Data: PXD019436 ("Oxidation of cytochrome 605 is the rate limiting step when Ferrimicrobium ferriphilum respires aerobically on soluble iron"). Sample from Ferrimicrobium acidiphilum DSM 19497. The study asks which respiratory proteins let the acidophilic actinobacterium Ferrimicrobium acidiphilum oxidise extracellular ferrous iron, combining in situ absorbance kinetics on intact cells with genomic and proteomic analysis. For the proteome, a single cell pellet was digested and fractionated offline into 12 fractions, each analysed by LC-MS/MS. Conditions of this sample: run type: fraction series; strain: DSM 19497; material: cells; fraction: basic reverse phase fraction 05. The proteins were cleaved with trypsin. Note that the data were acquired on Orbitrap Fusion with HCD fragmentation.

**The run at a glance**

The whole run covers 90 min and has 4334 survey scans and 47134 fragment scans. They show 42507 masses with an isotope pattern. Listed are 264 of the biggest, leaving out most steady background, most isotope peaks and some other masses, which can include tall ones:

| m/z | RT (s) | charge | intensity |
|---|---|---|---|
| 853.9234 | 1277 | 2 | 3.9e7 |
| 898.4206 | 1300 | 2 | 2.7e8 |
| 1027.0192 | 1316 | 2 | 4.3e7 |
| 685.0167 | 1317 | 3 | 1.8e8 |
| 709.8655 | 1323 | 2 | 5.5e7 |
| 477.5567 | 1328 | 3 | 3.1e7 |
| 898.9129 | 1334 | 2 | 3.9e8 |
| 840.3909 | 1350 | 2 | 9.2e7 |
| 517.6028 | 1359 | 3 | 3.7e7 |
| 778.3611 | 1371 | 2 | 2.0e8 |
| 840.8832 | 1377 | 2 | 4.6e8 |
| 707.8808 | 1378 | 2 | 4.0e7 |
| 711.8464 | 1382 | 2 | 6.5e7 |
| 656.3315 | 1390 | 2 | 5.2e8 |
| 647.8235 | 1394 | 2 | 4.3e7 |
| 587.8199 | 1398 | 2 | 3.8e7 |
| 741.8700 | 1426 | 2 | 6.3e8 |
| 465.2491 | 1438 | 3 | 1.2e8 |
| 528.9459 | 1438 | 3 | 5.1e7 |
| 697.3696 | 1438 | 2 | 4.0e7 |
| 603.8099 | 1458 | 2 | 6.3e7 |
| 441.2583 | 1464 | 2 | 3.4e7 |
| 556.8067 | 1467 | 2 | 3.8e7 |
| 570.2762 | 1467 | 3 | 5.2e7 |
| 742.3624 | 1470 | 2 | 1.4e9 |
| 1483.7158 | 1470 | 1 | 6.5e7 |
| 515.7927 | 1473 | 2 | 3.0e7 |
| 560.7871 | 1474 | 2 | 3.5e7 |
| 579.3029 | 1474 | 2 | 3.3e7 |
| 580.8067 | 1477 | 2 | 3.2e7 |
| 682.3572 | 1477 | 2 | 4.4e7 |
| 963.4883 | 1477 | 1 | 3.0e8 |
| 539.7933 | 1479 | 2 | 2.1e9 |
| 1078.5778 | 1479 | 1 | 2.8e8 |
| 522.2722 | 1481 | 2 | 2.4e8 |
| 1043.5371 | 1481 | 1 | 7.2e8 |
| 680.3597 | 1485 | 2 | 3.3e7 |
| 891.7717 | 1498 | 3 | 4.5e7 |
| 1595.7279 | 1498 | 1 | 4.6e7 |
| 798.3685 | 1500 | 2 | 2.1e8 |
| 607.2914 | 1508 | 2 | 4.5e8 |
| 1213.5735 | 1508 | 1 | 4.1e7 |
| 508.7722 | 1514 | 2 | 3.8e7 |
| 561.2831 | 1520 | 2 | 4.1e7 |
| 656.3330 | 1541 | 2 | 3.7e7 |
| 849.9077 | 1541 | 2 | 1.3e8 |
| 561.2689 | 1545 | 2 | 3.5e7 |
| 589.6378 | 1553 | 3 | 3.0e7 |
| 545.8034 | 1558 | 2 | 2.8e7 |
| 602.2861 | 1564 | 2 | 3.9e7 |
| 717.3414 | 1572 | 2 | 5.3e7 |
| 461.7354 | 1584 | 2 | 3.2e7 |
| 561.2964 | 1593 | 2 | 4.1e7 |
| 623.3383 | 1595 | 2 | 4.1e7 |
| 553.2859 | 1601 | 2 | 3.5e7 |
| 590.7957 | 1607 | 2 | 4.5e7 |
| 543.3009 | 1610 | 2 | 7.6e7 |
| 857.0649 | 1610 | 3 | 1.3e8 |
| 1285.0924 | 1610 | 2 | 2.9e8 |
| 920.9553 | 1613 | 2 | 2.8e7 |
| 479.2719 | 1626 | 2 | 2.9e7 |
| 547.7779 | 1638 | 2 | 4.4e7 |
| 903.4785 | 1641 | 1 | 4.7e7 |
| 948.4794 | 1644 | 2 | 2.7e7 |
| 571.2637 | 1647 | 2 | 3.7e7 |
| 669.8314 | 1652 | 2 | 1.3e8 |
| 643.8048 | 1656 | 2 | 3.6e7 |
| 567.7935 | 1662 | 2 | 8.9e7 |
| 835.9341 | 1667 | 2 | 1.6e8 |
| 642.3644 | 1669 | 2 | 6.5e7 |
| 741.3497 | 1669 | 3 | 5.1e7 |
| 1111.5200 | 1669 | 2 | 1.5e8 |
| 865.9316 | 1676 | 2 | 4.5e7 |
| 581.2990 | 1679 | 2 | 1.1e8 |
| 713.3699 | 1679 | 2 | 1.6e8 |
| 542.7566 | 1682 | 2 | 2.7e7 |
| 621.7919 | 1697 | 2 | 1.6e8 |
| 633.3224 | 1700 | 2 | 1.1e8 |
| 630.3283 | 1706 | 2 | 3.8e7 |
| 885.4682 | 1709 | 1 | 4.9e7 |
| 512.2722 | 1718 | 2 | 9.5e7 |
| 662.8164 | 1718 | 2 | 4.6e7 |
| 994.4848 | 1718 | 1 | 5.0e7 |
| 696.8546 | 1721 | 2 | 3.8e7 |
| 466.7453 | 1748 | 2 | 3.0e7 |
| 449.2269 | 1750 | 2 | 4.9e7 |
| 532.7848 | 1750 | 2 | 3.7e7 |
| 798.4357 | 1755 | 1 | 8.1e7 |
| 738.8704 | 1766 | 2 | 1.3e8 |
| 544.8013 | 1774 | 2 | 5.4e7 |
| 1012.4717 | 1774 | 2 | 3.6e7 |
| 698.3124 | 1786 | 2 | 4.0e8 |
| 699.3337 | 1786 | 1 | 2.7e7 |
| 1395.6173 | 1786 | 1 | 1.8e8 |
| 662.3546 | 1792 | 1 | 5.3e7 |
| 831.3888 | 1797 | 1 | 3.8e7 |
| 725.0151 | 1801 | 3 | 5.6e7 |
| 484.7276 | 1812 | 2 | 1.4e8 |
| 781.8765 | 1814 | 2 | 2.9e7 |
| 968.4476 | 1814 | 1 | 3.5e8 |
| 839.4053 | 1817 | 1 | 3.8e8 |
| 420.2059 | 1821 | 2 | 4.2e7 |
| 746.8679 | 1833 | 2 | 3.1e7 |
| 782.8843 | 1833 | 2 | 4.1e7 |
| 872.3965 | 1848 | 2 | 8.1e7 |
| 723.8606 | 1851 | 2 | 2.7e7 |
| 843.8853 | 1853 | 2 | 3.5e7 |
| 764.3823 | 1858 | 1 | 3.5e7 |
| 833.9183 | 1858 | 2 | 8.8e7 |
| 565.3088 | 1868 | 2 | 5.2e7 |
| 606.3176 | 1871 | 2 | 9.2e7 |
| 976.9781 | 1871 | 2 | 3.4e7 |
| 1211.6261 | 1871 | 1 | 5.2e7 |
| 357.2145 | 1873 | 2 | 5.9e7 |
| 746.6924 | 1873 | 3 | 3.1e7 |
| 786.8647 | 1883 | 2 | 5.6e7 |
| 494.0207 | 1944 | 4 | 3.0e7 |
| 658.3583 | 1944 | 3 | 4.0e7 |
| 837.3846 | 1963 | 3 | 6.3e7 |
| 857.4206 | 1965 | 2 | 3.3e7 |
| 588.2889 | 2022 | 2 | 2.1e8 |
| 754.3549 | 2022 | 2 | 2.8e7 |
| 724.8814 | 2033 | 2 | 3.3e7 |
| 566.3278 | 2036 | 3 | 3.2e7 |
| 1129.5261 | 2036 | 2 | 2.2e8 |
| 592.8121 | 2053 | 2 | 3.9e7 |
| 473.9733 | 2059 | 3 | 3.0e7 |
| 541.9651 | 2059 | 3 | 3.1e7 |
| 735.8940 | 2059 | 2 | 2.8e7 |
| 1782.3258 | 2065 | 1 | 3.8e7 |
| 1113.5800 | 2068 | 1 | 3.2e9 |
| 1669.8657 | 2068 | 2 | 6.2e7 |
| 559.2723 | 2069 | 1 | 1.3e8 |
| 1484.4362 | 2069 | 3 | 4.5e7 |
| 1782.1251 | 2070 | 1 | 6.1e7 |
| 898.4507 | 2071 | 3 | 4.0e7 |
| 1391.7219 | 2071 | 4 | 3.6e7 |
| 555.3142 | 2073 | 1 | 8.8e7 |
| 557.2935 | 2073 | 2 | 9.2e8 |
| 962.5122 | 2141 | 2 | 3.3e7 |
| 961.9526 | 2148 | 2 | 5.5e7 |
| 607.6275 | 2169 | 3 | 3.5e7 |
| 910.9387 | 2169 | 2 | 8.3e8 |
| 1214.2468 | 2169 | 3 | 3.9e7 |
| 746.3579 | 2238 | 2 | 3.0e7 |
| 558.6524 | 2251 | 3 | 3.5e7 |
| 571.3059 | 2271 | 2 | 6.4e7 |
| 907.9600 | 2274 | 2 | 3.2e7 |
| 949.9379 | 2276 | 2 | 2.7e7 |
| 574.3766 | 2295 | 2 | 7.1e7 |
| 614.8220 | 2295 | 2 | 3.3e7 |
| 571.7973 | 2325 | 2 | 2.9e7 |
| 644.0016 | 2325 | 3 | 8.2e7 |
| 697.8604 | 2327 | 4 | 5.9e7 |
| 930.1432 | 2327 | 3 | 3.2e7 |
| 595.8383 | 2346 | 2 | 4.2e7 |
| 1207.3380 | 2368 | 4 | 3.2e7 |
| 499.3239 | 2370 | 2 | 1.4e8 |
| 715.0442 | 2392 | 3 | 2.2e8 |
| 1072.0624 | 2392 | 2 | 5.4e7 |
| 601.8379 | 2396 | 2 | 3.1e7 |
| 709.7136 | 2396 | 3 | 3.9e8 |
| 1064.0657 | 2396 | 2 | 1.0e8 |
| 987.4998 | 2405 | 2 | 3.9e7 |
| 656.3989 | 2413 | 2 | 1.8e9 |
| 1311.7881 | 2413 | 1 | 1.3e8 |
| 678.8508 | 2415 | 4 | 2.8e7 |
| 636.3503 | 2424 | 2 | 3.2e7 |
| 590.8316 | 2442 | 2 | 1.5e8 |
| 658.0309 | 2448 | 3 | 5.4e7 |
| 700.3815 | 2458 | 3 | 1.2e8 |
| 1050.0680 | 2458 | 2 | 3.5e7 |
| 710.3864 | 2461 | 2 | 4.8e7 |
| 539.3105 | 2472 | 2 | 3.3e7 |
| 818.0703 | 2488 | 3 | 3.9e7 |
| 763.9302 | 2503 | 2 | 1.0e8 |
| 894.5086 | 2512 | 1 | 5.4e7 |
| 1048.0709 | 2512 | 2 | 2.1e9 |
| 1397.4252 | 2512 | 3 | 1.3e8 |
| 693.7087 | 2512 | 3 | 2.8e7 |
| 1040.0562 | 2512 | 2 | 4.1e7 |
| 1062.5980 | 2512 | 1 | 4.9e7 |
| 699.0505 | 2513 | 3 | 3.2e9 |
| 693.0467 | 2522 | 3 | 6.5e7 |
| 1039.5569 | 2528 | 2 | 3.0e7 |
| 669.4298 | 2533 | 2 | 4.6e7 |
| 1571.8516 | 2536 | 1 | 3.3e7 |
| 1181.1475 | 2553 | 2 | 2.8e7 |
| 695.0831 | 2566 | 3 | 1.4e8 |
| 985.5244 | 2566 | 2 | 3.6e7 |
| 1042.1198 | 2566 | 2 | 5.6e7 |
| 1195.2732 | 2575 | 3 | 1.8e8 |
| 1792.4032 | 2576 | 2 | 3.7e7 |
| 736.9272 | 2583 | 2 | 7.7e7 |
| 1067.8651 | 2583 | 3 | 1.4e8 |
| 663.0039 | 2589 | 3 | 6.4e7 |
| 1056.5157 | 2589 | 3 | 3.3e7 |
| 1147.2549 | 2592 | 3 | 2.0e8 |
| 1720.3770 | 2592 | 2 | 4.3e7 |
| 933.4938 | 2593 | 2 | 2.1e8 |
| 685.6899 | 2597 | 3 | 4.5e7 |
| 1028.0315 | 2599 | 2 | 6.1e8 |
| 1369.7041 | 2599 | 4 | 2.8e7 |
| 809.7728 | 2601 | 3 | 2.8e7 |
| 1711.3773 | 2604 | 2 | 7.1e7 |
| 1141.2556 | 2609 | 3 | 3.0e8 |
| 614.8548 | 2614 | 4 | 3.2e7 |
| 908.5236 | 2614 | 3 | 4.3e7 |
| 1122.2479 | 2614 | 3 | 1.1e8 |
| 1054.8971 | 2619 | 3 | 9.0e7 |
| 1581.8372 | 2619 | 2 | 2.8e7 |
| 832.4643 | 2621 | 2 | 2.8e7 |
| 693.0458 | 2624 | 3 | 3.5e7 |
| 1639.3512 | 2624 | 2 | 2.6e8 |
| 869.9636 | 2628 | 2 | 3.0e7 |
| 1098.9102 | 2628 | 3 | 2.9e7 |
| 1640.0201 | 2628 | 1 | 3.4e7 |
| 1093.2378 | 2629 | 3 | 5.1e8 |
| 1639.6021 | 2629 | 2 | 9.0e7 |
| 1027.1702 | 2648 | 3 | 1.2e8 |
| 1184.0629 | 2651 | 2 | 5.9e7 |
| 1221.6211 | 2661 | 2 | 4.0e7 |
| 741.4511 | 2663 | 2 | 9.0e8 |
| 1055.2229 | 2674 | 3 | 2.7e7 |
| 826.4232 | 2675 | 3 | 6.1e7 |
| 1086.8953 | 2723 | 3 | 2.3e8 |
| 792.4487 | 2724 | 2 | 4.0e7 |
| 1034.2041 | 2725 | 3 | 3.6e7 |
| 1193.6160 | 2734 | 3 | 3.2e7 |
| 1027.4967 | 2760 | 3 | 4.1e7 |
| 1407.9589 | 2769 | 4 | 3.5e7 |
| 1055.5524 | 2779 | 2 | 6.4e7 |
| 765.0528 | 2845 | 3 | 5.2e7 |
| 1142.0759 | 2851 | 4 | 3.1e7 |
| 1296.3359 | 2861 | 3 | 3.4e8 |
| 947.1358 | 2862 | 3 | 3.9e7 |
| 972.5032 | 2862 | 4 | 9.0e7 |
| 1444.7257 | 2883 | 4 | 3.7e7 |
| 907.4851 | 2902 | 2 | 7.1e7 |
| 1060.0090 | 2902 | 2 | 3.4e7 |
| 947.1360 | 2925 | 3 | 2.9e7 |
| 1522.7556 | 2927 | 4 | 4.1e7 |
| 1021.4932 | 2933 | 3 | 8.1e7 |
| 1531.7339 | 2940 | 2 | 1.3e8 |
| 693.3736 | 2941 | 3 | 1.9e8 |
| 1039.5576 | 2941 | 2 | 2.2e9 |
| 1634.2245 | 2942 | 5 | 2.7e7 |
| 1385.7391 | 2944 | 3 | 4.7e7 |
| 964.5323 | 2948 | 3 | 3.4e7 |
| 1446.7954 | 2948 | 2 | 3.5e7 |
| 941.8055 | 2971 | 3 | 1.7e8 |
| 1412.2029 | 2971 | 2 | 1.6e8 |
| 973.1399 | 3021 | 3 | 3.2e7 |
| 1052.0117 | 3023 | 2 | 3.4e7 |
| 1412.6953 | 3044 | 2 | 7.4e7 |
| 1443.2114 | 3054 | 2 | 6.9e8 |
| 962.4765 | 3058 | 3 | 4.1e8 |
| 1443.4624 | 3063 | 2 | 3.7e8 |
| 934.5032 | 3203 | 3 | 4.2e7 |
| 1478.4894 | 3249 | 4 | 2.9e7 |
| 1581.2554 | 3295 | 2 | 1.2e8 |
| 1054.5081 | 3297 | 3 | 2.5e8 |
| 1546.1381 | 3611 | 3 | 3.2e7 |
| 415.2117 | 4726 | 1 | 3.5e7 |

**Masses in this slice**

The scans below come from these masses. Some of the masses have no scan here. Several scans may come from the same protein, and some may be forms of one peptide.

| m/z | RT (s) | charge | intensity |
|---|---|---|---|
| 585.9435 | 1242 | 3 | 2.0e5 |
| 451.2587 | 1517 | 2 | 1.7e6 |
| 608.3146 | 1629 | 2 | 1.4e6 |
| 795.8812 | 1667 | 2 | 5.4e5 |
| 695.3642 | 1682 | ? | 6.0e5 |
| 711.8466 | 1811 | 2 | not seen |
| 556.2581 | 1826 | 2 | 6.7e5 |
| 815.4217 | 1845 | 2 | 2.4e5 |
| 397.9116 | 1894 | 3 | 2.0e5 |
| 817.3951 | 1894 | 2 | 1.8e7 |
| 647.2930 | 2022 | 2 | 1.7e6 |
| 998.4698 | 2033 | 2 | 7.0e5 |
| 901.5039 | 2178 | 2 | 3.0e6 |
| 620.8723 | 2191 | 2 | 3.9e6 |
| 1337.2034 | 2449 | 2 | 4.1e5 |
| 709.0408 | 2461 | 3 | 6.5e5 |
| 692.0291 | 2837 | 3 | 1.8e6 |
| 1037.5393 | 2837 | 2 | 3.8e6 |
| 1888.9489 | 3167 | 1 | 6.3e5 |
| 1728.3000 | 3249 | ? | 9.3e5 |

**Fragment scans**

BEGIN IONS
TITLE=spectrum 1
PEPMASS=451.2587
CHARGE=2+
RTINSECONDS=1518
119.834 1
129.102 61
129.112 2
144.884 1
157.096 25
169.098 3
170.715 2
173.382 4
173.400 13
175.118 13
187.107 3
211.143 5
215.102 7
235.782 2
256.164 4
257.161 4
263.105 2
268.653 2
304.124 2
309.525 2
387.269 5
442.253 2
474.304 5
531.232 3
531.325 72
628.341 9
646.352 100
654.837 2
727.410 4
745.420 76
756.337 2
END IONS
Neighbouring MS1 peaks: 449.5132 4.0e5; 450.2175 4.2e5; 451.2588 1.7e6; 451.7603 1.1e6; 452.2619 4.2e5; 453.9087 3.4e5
Matched peaks:
175.12,y1
387.27,y3
474.30,y4
531.33,y5
646.35,y6
745.42,y7
157.10,b2
256.16,b3
628.34,b7
727.41,b8
257.16,y2-NH3
129.10,a2
442.25,precursor-H2O^2
187.11,internal VD-CO
215.10,internal VD
129.11,R immonium
Matches:
1. GVVDGSLVR, probability 99%

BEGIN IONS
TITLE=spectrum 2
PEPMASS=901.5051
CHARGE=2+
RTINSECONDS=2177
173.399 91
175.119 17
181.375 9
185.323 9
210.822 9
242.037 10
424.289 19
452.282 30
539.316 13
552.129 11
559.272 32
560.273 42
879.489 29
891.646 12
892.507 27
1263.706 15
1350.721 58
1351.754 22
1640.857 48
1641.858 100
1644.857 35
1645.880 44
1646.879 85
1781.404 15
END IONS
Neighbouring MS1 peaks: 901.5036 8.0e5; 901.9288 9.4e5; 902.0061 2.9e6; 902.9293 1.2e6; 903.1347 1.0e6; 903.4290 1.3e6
Matched peaks:
175.12,y1
539.32,b6
1263.71,b14
892.51,precursor-H2O^2
Matches:
1. VVPGSVISVPAAEGARHR, probability 60%

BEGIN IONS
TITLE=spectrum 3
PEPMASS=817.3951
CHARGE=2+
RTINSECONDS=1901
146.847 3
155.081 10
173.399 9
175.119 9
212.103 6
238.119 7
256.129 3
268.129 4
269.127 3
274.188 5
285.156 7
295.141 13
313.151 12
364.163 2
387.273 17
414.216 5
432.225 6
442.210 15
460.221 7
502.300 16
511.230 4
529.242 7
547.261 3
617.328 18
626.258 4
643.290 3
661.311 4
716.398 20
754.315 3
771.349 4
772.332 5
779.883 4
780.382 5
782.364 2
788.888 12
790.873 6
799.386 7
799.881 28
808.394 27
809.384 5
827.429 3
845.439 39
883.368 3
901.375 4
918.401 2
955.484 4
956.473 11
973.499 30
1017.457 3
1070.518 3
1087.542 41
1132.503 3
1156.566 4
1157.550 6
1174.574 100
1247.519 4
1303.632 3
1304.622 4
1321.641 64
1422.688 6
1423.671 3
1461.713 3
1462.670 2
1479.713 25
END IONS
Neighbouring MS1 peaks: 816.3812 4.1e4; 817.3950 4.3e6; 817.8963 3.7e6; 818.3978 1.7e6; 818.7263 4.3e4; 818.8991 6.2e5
Matched peaks:
175.12,y1
274.19,y2
387.27,y3
502.30,y4
617.33,y5
716.40,y6
845.44,y7
973.50,y8
1087.54,y9
1174.57,y10
1321.64,y11
1422.69,y12
1479.71,y13
788.89,y14^2
155.08,b2
212.10,b3
313.15,b4
460.22,b5
918.40,b9
1017.46,b10
1132.50,b11
1247.52,b12
827.43,y7-H2O
414.22,y7-H2O^2
955.48,y8-H2O
956.47,y8-NH3
1070.52,y9-NH3
1156.57,y10-H2O
1157.55,y10-NH3
1303.63,y11-H2O
1304.62,y11-NH3
1461.71,y13-H2O
779.88,y14-H2O^2
780.38,y14-NH3^2
295.14,b4-H2O
442.21,b5-H2O
529.24,b6-H2O
643.29,b7-H2O
771.35,b8-H2O
772.33,b8-NH3
901.38,b9-NH3
285.16,a4
432.23,a5
808.39,precursor-H2O^2
238.12,internal PGT-H2O
256.13,internal PGT
Matches:
1. GPGTFSNQEVDDIVR, probability 99%

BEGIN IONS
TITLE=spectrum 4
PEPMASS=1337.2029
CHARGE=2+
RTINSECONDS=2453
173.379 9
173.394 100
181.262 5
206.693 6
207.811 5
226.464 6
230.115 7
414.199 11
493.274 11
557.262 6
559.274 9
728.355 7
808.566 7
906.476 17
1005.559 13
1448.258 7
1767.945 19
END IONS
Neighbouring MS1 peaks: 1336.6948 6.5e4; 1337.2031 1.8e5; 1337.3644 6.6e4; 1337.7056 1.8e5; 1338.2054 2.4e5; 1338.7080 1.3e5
Matched peaks:
230.12,y2
414.20,y4
906.48,b8
1005.56,b9
1767.95,b17
Matches:
1. LSHQQQLAVSAYVASLAPGGPAIPSPN, probability 60%

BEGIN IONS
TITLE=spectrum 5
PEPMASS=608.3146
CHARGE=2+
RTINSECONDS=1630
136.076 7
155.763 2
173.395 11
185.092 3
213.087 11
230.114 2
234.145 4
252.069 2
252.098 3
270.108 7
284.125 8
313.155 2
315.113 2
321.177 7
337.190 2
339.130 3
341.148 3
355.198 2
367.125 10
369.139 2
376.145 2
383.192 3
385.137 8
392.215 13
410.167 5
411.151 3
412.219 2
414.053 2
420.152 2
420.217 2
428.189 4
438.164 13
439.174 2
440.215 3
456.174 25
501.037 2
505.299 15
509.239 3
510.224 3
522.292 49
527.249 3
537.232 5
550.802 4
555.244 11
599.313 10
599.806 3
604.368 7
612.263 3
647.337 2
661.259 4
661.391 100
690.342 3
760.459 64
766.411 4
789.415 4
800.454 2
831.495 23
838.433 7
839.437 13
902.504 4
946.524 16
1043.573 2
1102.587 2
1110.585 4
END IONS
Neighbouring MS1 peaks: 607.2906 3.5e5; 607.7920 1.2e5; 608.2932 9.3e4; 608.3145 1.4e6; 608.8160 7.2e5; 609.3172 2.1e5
Matched peaks:
234.15,y2
321.18,y3
392.22,y4
505.30,y5
604.37,y6
661.39,y7
760.46,y8
831.50,y9
946.52,y10
1043.57,y11
522.29,y11^2
550.80,y12^2
270.11,b3
385.14,b4
456.17,b5
555.24,b6
612.26,b7
252.10,b3-H2O
367.13,b4-H2O
438.16,b5-H2O
537.23,b6-H2O
527.25,a6
599.31,precursor-H2O^2
599.81,precursor-NH3^2
185.09,internal PD-CO
213.09,internal PD
284.13,internal PDA
341.15,internal GPDA
383.19,internal PDAV
440.22,internal PDAVG
Matches:
1. DGPDAVGVIASSK, probability 99%

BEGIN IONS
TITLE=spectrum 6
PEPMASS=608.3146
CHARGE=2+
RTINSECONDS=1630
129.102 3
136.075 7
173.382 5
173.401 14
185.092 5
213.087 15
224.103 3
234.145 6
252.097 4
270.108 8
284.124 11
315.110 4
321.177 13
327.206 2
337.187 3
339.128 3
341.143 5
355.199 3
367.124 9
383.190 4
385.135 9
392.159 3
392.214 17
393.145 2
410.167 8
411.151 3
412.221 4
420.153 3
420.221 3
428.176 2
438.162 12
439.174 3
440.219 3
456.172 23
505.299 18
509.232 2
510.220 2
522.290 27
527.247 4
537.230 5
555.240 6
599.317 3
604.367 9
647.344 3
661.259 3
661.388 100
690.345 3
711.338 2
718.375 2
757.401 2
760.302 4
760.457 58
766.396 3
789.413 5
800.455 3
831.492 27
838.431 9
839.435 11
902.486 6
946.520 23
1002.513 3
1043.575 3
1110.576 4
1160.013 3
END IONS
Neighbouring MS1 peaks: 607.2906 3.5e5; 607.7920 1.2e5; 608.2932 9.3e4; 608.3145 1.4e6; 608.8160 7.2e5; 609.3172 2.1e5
The same precursor as scan 5 and at about the same time. Recurring here: that scan's y5, y6, y7, y8, y9, y10, y11 and y11^2.
Matched peaks:
234.15,y2
321.18,y3
392.21,y4
505.30,y5
604.37,y6
661.39,y7
760.46,y8
831.49,y9
946.52,y10
1043.58,y11
522.29,y11^2
270.11,b3
385.14,b4
456.17,b5
555.24,b6
711.34,b8
129.10,y1-H2O
252.10,b3-H2O
367.12,b4-H2O
438.16,b5-H2O
537.23,b6-H2O
428.18,a5
527.25,a6
185.09,internal PD-CO
213.09,internal PD
284.12,internal PDA
341.14,internal GPDA
383.19,internal PDAV
Matches:
1. DGPDAVGVIASSK, probability 99%

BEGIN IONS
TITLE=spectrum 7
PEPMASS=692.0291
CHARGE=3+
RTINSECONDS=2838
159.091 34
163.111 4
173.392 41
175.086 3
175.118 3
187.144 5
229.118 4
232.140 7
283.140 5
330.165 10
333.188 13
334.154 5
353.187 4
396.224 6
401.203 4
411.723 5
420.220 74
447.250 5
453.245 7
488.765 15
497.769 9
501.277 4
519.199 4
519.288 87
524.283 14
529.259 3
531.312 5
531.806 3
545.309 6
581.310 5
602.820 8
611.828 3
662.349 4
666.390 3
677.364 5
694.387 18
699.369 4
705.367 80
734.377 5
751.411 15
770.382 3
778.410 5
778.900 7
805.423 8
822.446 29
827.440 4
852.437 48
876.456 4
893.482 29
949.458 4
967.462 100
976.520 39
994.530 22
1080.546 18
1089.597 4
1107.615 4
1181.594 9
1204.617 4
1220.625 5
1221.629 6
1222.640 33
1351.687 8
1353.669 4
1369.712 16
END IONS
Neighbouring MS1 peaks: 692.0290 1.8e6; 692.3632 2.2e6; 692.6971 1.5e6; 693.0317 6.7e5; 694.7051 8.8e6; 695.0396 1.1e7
Matched peaks:
175.12,y1
232.14,y2
333.19,y3
420.22,y4
519.29,y5
705.37,y6
353.19,y6^2
852.44,y7
967.46,y8
1080.55,y9
1181.59,y10
283.14,b3
396.22,b4
524.28,b5
581.31,b6
694.39,b7
751.41,b8
822.45,b9
893.48,b10
994.53,b11
1107.62,b12
1222.64,b13
1369.71,b14
501.28,y5-H2O
949.46,y8-H2O
677.36,b7-NH3
734.38,b8-NH3
805.42,b9-NH3
876.46,b10-NH3
976.52,b11-H2O
1089.60,b12-H2O
666.39,a7
229.12,internal ID
330.17,internal TID
334.15,internal FW
401.20,internal ATID
453.25,internal PNLQ
159.09,W immonium
Matches:
1. APNLQGLGAATIDFWVSTGR, probability 98%

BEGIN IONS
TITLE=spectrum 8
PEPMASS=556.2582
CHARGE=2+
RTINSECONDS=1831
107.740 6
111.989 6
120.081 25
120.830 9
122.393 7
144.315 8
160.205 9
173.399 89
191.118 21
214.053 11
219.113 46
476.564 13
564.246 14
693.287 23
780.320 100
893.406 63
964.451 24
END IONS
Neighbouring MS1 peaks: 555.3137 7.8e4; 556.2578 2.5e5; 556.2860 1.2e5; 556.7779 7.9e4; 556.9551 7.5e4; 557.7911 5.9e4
Matched peaks:
564.25,y4
693.29,y5
780.32,y6
893.41,y7
964.45,y8
219.11,b2
191.12,a2
120.08,F immonium
Matches:
1. FALSEMEER, probability 99%

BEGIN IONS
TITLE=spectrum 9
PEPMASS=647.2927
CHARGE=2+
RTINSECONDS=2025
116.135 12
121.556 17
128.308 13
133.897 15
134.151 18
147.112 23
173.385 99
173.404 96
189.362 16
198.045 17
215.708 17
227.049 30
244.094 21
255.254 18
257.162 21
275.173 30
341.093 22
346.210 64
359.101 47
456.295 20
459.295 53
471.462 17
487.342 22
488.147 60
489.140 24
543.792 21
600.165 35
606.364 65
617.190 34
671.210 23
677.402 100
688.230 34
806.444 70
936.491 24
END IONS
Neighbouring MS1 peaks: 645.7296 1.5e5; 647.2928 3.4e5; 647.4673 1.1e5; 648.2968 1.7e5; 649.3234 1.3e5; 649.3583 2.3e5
Matched peaks:
147.11,y1
275.17,y2
346.21,y3
459.30,y4
606.36,y5
677.40,y6
806.44,y7
359.10,b3
488.15,b4
617.19,b5
688.23,b6
257.16,y2-H2O
341.09,b3-H2O
600.17,b5-NH3
Matches:
1. C[Carbamidomethyl]TN[Ammonia-loss]EEAFLAQK, probability 55%

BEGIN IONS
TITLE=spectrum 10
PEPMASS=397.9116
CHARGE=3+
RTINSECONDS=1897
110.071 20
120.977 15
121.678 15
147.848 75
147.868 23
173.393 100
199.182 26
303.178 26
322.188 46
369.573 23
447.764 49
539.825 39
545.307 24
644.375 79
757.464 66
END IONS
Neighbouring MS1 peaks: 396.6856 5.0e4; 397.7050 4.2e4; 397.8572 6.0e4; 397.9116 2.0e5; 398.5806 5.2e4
Matched peaks:
303.18,y3
545.31,y5
644.38,y6
757.46,y7
447.76,y8^2
539.83,y10^2
199.18,a2
322.19,internal LAH
110.07,H immonium
Matches:
1. ILAHLVELAGR, probability 99%

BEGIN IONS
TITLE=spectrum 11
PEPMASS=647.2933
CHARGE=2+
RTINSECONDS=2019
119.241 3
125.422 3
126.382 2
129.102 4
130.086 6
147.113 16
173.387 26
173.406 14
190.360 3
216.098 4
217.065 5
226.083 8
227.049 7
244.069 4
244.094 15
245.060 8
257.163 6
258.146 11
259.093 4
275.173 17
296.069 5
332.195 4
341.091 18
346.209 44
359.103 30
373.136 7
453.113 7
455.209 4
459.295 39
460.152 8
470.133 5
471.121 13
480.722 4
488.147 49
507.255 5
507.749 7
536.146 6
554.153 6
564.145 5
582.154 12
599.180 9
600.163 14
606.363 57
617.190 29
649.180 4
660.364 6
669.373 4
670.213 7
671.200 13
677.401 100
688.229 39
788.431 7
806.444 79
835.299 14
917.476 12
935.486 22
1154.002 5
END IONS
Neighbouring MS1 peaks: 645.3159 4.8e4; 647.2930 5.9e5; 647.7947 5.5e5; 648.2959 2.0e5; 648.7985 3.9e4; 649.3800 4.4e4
Matched peaks:
147.11,y1
275.17,y2
346.21,y3
459.30,y4
606.36,y5
677.40,y6
806.44,y7
935.49,y8
245.06,b2
359.10,b3
488.15,b4
617.19,b5
688.23,b6
835.30,b7
129.10,y1-H2O
130.09,y1-NH3
257.16,y2-H2O
258.15,y2-NH3
788.43,y7-H2O
917.48,y8-H2O
227.05,b2-H2O
341.09,b3-H2O
470.13,b4-H2O
471.12,b4-NH3
599.18,b5-H2O
600.16,b5-NH3
670.21,b6-H2O
671.20,b6-NH3
217.07,a2
460.15,a4
216.10,internal TN
226.08,internal NE-H2O
244.09,internal NE
259.09,internal EE
373.14,internal NEE
Matches:
1. C[Pyro-carbamidomethyl]TNEEAFLAQK, probability 75%

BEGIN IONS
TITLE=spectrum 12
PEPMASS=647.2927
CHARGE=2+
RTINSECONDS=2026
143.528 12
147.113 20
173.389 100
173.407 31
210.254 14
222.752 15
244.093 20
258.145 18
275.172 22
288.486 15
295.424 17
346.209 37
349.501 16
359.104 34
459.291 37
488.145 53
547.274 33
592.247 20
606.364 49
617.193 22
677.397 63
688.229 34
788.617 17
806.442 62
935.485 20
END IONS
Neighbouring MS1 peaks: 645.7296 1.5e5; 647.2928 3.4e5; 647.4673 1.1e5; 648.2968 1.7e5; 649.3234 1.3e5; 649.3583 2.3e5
Matched peaks:
147.11,y1
275.17,y2
346.21,y3
459.29,y4
606.36,y5
677.40,y6
806.44,y7
935.49,y8
359.10,b3
488.15,b4
617.19,b5
688.23,b6
258.15,y2-NH3
Matches:
1. C[Carbamidomethyl]TN[Ammonia-loss]EEAFLAQK, probability 75%

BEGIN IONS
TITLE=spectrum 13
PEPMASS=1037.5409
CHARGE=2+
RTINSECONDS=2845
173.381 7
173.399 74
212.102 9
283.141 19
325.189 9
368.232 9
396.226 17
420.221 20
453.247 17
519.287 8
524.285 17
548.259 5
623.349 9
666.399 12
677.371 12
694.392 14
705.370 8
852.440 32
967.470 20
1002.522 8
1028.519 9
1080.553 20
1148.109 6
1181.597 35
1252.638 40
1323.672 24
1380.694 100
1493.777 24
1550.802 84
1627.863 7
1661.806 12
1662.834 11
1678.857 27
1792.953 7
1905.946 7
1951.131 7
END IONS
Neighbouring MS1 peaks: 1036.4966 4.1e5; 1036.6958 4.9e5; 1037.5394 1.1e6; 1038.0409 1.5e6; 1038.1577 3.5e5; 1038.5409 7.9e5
The same neutral mass as scan 7, at another charge and at about the same time. Shared peaks include that scan's b7, y4, y5, y6, y7, y8, y9 and y10.
Matched peaks:
420.22,y4
519.29,y5
705.37,y6
852.44,y7
967.47,y8
1080.55,y9
1181.60,y10
1252.64,y11
1323.67,y12
1380.69,y13
1493.78,y14
1550.80,y15
1678.86,y16
283.14,b3
396.23,b4
524.29,b5
694.39,b7
368.23,a4
666.40,a7
212.10,internal PN
325.19,internal PNL
453.25,internal PNLQ
623.35,internal PNLQGL
Matches:
1. APNLQGLGAATIDFWVSTGR, probability 99%

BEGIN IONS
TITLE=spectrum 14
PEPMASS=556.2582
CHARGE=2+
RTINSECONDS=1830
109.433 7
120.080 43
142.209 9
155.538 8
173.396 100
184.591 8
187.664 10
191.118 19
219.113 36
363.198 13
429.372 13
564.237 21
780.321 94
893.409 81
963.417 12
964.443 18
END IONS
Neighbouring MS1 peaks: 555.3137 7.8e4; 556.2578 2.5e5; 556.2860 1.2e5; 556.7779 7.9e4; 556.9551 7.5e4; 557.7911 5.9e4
Same precursor as scan 8 and at about the same time. The peaks in common include scan 8's b2, y6, y7 and y8.
Matched peaks:
780.32,y6
893.41,y7
964.44,y8
219.11,b2
191.12,a2
120.08,F immonium
Matches:
1. FALSEMEER, probability 99%

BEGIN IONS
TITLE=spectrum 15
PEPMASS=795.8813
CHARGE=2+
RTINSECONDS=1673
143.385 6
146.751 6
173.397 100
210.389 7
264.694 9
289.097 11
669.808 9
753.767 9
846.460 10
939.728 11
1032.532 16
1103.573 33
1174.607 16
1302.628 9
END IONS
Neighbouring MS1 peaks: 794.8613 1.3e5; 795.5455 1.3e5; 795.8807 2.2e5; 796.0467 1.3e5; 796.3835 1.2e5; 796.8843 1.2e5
Matched peaks:
1032.53,y10
1103.57,y11
1174.61,y12
289.10,b3
Matches:
1. AGC[Carbamidomethyl]QAAADETLASGLR, probability 90%

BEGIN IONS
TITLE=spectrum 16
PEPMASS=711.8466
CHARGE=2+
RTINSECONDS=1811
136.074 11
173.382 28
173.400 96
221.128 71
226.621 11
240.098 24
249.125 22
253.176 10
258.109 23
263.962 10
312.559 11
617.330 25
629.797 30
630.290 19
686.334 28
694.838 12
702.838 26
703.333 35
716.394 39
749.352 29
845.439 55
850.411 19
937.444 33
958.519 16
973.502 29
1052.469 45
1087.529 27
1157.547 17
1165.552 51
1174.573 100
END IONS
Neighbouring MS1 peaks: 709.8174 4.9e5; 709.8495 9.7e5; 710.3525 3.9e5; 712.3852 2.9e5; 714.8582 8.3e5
Against scan 3, the neutral mass is about 211.10 Da lighter. Shared peaks include scan 3's y5, y6, y7, y8, y9 and y10. Moved by the same mass: that scan's b5 to 249.13 (b2 here).
Matched peaks:
617.33,y5
716.39,y6
845.44,y7
973.50,y8
1087.53,y9
1174.57,y10
249.13,b2
1157.55,y10-NH3
221.13,a2
702.84,precursor-H2O^2
703.33,precursor-NH3^2
240.10,internal QE-H2O
258.11,internal QE
Matches:
1. TFSNQEVDDIVR, probability 99%

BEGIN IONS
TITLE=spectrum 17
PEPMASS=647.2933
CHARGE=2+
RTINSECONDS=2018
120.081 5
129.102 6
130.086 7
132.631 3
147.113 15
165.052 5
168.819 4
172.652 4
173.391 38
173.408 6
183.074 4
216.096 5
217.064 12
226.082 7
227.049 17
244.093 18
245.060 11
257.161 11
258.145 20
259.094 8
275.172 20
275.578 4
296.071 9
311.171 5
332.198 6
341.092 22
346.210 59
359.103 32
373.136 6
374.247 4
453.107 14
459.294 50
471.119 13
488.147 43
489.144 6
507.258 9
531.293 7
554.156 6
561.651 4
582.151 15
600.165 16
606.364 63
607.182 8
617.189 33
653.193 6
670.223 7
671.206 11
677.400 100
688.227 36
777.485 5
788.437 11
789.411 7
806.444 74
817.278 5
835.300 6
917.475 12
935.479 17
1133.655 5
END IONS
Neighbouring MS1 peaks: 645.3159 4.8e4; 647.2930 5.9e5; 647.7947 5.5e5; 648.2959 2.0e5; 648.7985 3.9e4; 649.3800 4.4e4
Matched peaks:
147.11,y1
275.17,y2
346.21,y3
459.29,y4
606.36,y5
677.40,y6
806.44,y7
935.48,y8
245.06,b2
359.10,b3
488.15,b4
617.19,b5
688.23,b6
835.30,b7
129.10,y1-H2O
130.09,y1-NH3
257.16,y2-H2O
258.15,y2-NH3
788.44,y7-H2O
789.41,y7-NH3
917.48,y8-H2O
227.05,b2-H2O
341.09,b3-H2O
471.12,b4-NH3
600.17,b5-NH3
670.22,b6-H2O
671.21,b6-NH3
817.28,b7-H2O
217.06,a2
226.08,internal NE-H2O
244.09,internal NE
259.09,internal EE
332.20,internal AFL
373.14,internal NEE
120.08,F immonium
Matches:
1. C[Pyro-carbamidomethyl]TNEEAFLAQK, probability 75%

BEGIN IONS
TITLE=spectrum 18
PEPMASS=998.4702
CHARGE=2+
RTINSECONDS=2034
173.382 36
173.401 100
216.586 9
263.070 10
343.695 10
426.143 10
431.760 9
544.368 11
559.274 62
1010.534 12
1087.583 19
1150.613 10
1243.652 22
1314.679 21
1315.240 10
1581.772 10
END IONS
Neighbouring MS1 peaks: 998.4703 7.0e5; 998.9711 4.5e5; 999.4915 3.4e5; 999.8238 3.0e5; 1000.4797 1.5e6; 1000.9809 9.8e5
Matched peaks:
1087.58,y10
1243.65,y12
1314.68,y13
263.07,b2
Matches:
1. M[Oxidation]DYQQAGVDLVNAEEAVK, probability 60%

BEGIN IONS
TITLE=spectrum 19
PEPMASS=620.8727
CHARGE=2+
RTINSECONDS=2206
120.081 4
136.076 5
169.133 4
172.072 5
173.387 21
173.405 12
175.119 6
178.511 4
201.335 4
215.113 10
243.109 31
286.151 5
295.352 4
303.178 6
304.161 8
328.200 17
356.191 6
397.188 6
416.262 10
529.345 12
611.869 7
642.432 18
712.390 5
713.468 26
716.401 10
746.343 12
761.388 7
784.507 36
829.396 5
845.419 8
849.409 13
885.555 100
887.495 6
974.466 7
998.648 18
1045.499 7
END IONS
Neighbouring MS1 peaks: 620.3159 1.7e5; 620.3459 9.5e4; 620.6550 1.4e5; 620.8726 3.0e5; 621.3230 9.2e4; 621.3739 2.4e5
Matched peaks:
175.12,y1
303.18,y2
416.26,y3
529.35,y4
642.43,y5
713.47,y6
784.51,y7
885.56,y8
172.07,b3
243.11,b4
356.19,b5
286.15,y2-NH3
215.11,a4
328.20,a5
611.87,precursor-H2O^2
Matches:
1. GGGAITAALLLQR, probability 99%

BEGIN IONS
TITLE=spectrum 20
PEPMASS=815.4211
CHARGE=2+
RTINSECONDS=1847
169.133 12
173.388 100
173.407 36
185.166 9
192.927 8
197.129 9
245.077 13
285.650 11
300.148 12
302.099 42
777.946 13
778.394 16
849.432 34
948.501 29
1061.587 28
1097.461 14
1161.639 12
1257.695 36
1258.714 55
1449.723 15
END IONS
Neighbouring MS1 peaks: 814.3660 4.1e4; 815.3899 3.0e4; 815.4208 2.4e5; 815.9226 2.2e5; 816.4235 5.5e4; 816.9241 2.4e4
Matched peaks:
778.39,y8
849.43,y9
948.50,y10
1061.59,y11
1257.70,y13
245.08,b2
302.10,b3
Matches:
1. DEGAPVLVATTDGVGTK, probability 90%

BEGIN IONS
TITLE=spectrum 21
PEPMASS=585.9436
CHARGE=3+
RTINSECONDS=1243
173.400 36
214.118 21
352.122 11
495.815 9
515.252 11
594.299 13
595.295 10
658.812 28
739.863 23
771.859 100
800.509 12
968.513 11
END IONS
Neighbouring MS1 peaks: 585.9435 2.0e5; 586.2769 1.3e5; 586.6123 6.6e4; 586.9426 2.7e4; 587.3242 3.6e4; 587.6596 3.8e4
Matched peaks:
594.30,y5
658.81,y12^2
771.86,y14^2
214.12,b2
Matches:
1. VNPEHGPM[Oxidation]NGISTC[Carbamidomethyl]VK, probability 60%

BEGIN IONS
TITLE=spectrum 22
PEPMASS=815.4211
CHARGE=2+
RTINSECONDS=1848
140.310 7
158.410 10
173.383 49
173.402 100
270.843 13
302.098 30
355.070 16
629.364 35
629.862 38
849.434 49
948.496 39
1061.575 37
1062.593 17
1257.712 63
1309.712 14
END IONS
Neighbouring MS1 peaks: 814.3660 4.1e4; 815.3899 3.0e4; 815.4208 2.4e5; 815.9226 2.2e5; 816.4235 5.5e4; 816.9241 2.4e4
Same precursor as scan 20 and at about the same time. Shared peaks include that scan's b3, y9, y10, y11 and y13.
Matched peaks:
849.43,y9
948.50,y10
1061.58,y11
1257.71,y13
629.36,y13^2
302.10,b3
629.86,y13^2 13C
Matches:
1. DEGAPVLVATTDGVGTK, probability 90%

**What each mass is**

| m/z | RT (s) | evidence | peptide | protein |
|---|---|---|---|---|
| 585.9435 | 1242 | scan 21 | VNPEHGPM[Oxidation]NGISTC[Carbamidomethyl]VK (uncertain) | Putative formate dehydrogenase (A0A0D8FUU6), if the peptide is right |
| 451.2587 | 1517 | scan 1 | GVVDGSLVR | Putative formate dehydrogenase (A0A0D8FUU6) |
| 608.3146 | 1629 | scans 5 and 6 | DGPDAVGVIASSK | Putative formate dehydrogenase (A0A0D8FUU6) |
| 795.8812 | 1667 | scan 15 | AGC[Carbamidomethyl]QAAADETLASGLR | dbpA1 |
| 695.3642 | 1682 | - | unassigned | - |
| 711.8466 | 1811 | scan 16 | TFSNQEVDDIVR | qcrC |
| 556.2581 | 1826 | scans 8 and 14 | FALSEMEER | Putative formate dehydrogenase (A0A0D8FUU6) |
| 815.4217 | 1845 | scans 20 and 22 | DEGAPVLVATTDGVGTK | purM |
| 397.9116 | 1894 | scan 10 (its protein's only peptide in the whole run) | ILAHLVELAGR | cobQ1 (rests on one peptide) |
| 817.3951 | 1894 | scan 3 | GPGTFSNQEVDDIVR | qcrC |
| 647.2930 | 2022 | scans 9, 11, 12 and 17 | C[Pyro-carbamidomethyl]TNEEAFLAQK (uncertain) | Putative formate dehydrogenase (A0A0D8FUU6), if the peptide is right |
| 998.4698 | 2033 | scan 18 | M[Oxidation]DYQQAGVDLVNAEEAVK (uncertain) | purM, if the peptide is right |
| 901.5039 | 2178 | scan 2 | VVPGSVISVPAAEGARHR (uncertain) | dbpA1, if the peptide is right |
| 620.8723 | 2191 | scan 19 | GGGAITAALLLQR | pepA |
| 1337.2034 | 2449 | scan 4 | LSHQQQLAVSAYVASLAPGGPAIPSPN (uncertain) | qcrC, if the peptide is right |
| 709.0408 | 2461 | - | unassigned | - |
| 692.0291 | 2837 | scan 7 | APNLQGLGAATIDFWVSTGR | qcrC |
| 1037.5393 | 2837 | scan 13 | APNLQGLGAATIDFWVSTGR | qcrC |
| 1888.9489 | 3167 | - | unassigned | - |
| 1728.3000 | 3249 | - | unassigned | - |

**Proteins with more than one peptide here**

- Scans 1, 5, 6, 8 and 14: 3 peptides of Putative formate dehydrogenase (FEAC_13830, A0A0D8FUU6). These scans cover residues 244-252, 349-361 and 865-873 of its 995 residues. Scans 9, 11, 12, 17 and 21 may belong here too.
- Scans 3, 7, 13 and 16: 3 peptides of Menaquinol-cytochrome c reductase cytochrome c subunit (qcrC, A0A0D8FWD7). These scans cover residues 102-121 and 226-240 of its 288 residues. Scan 4 may belong here too.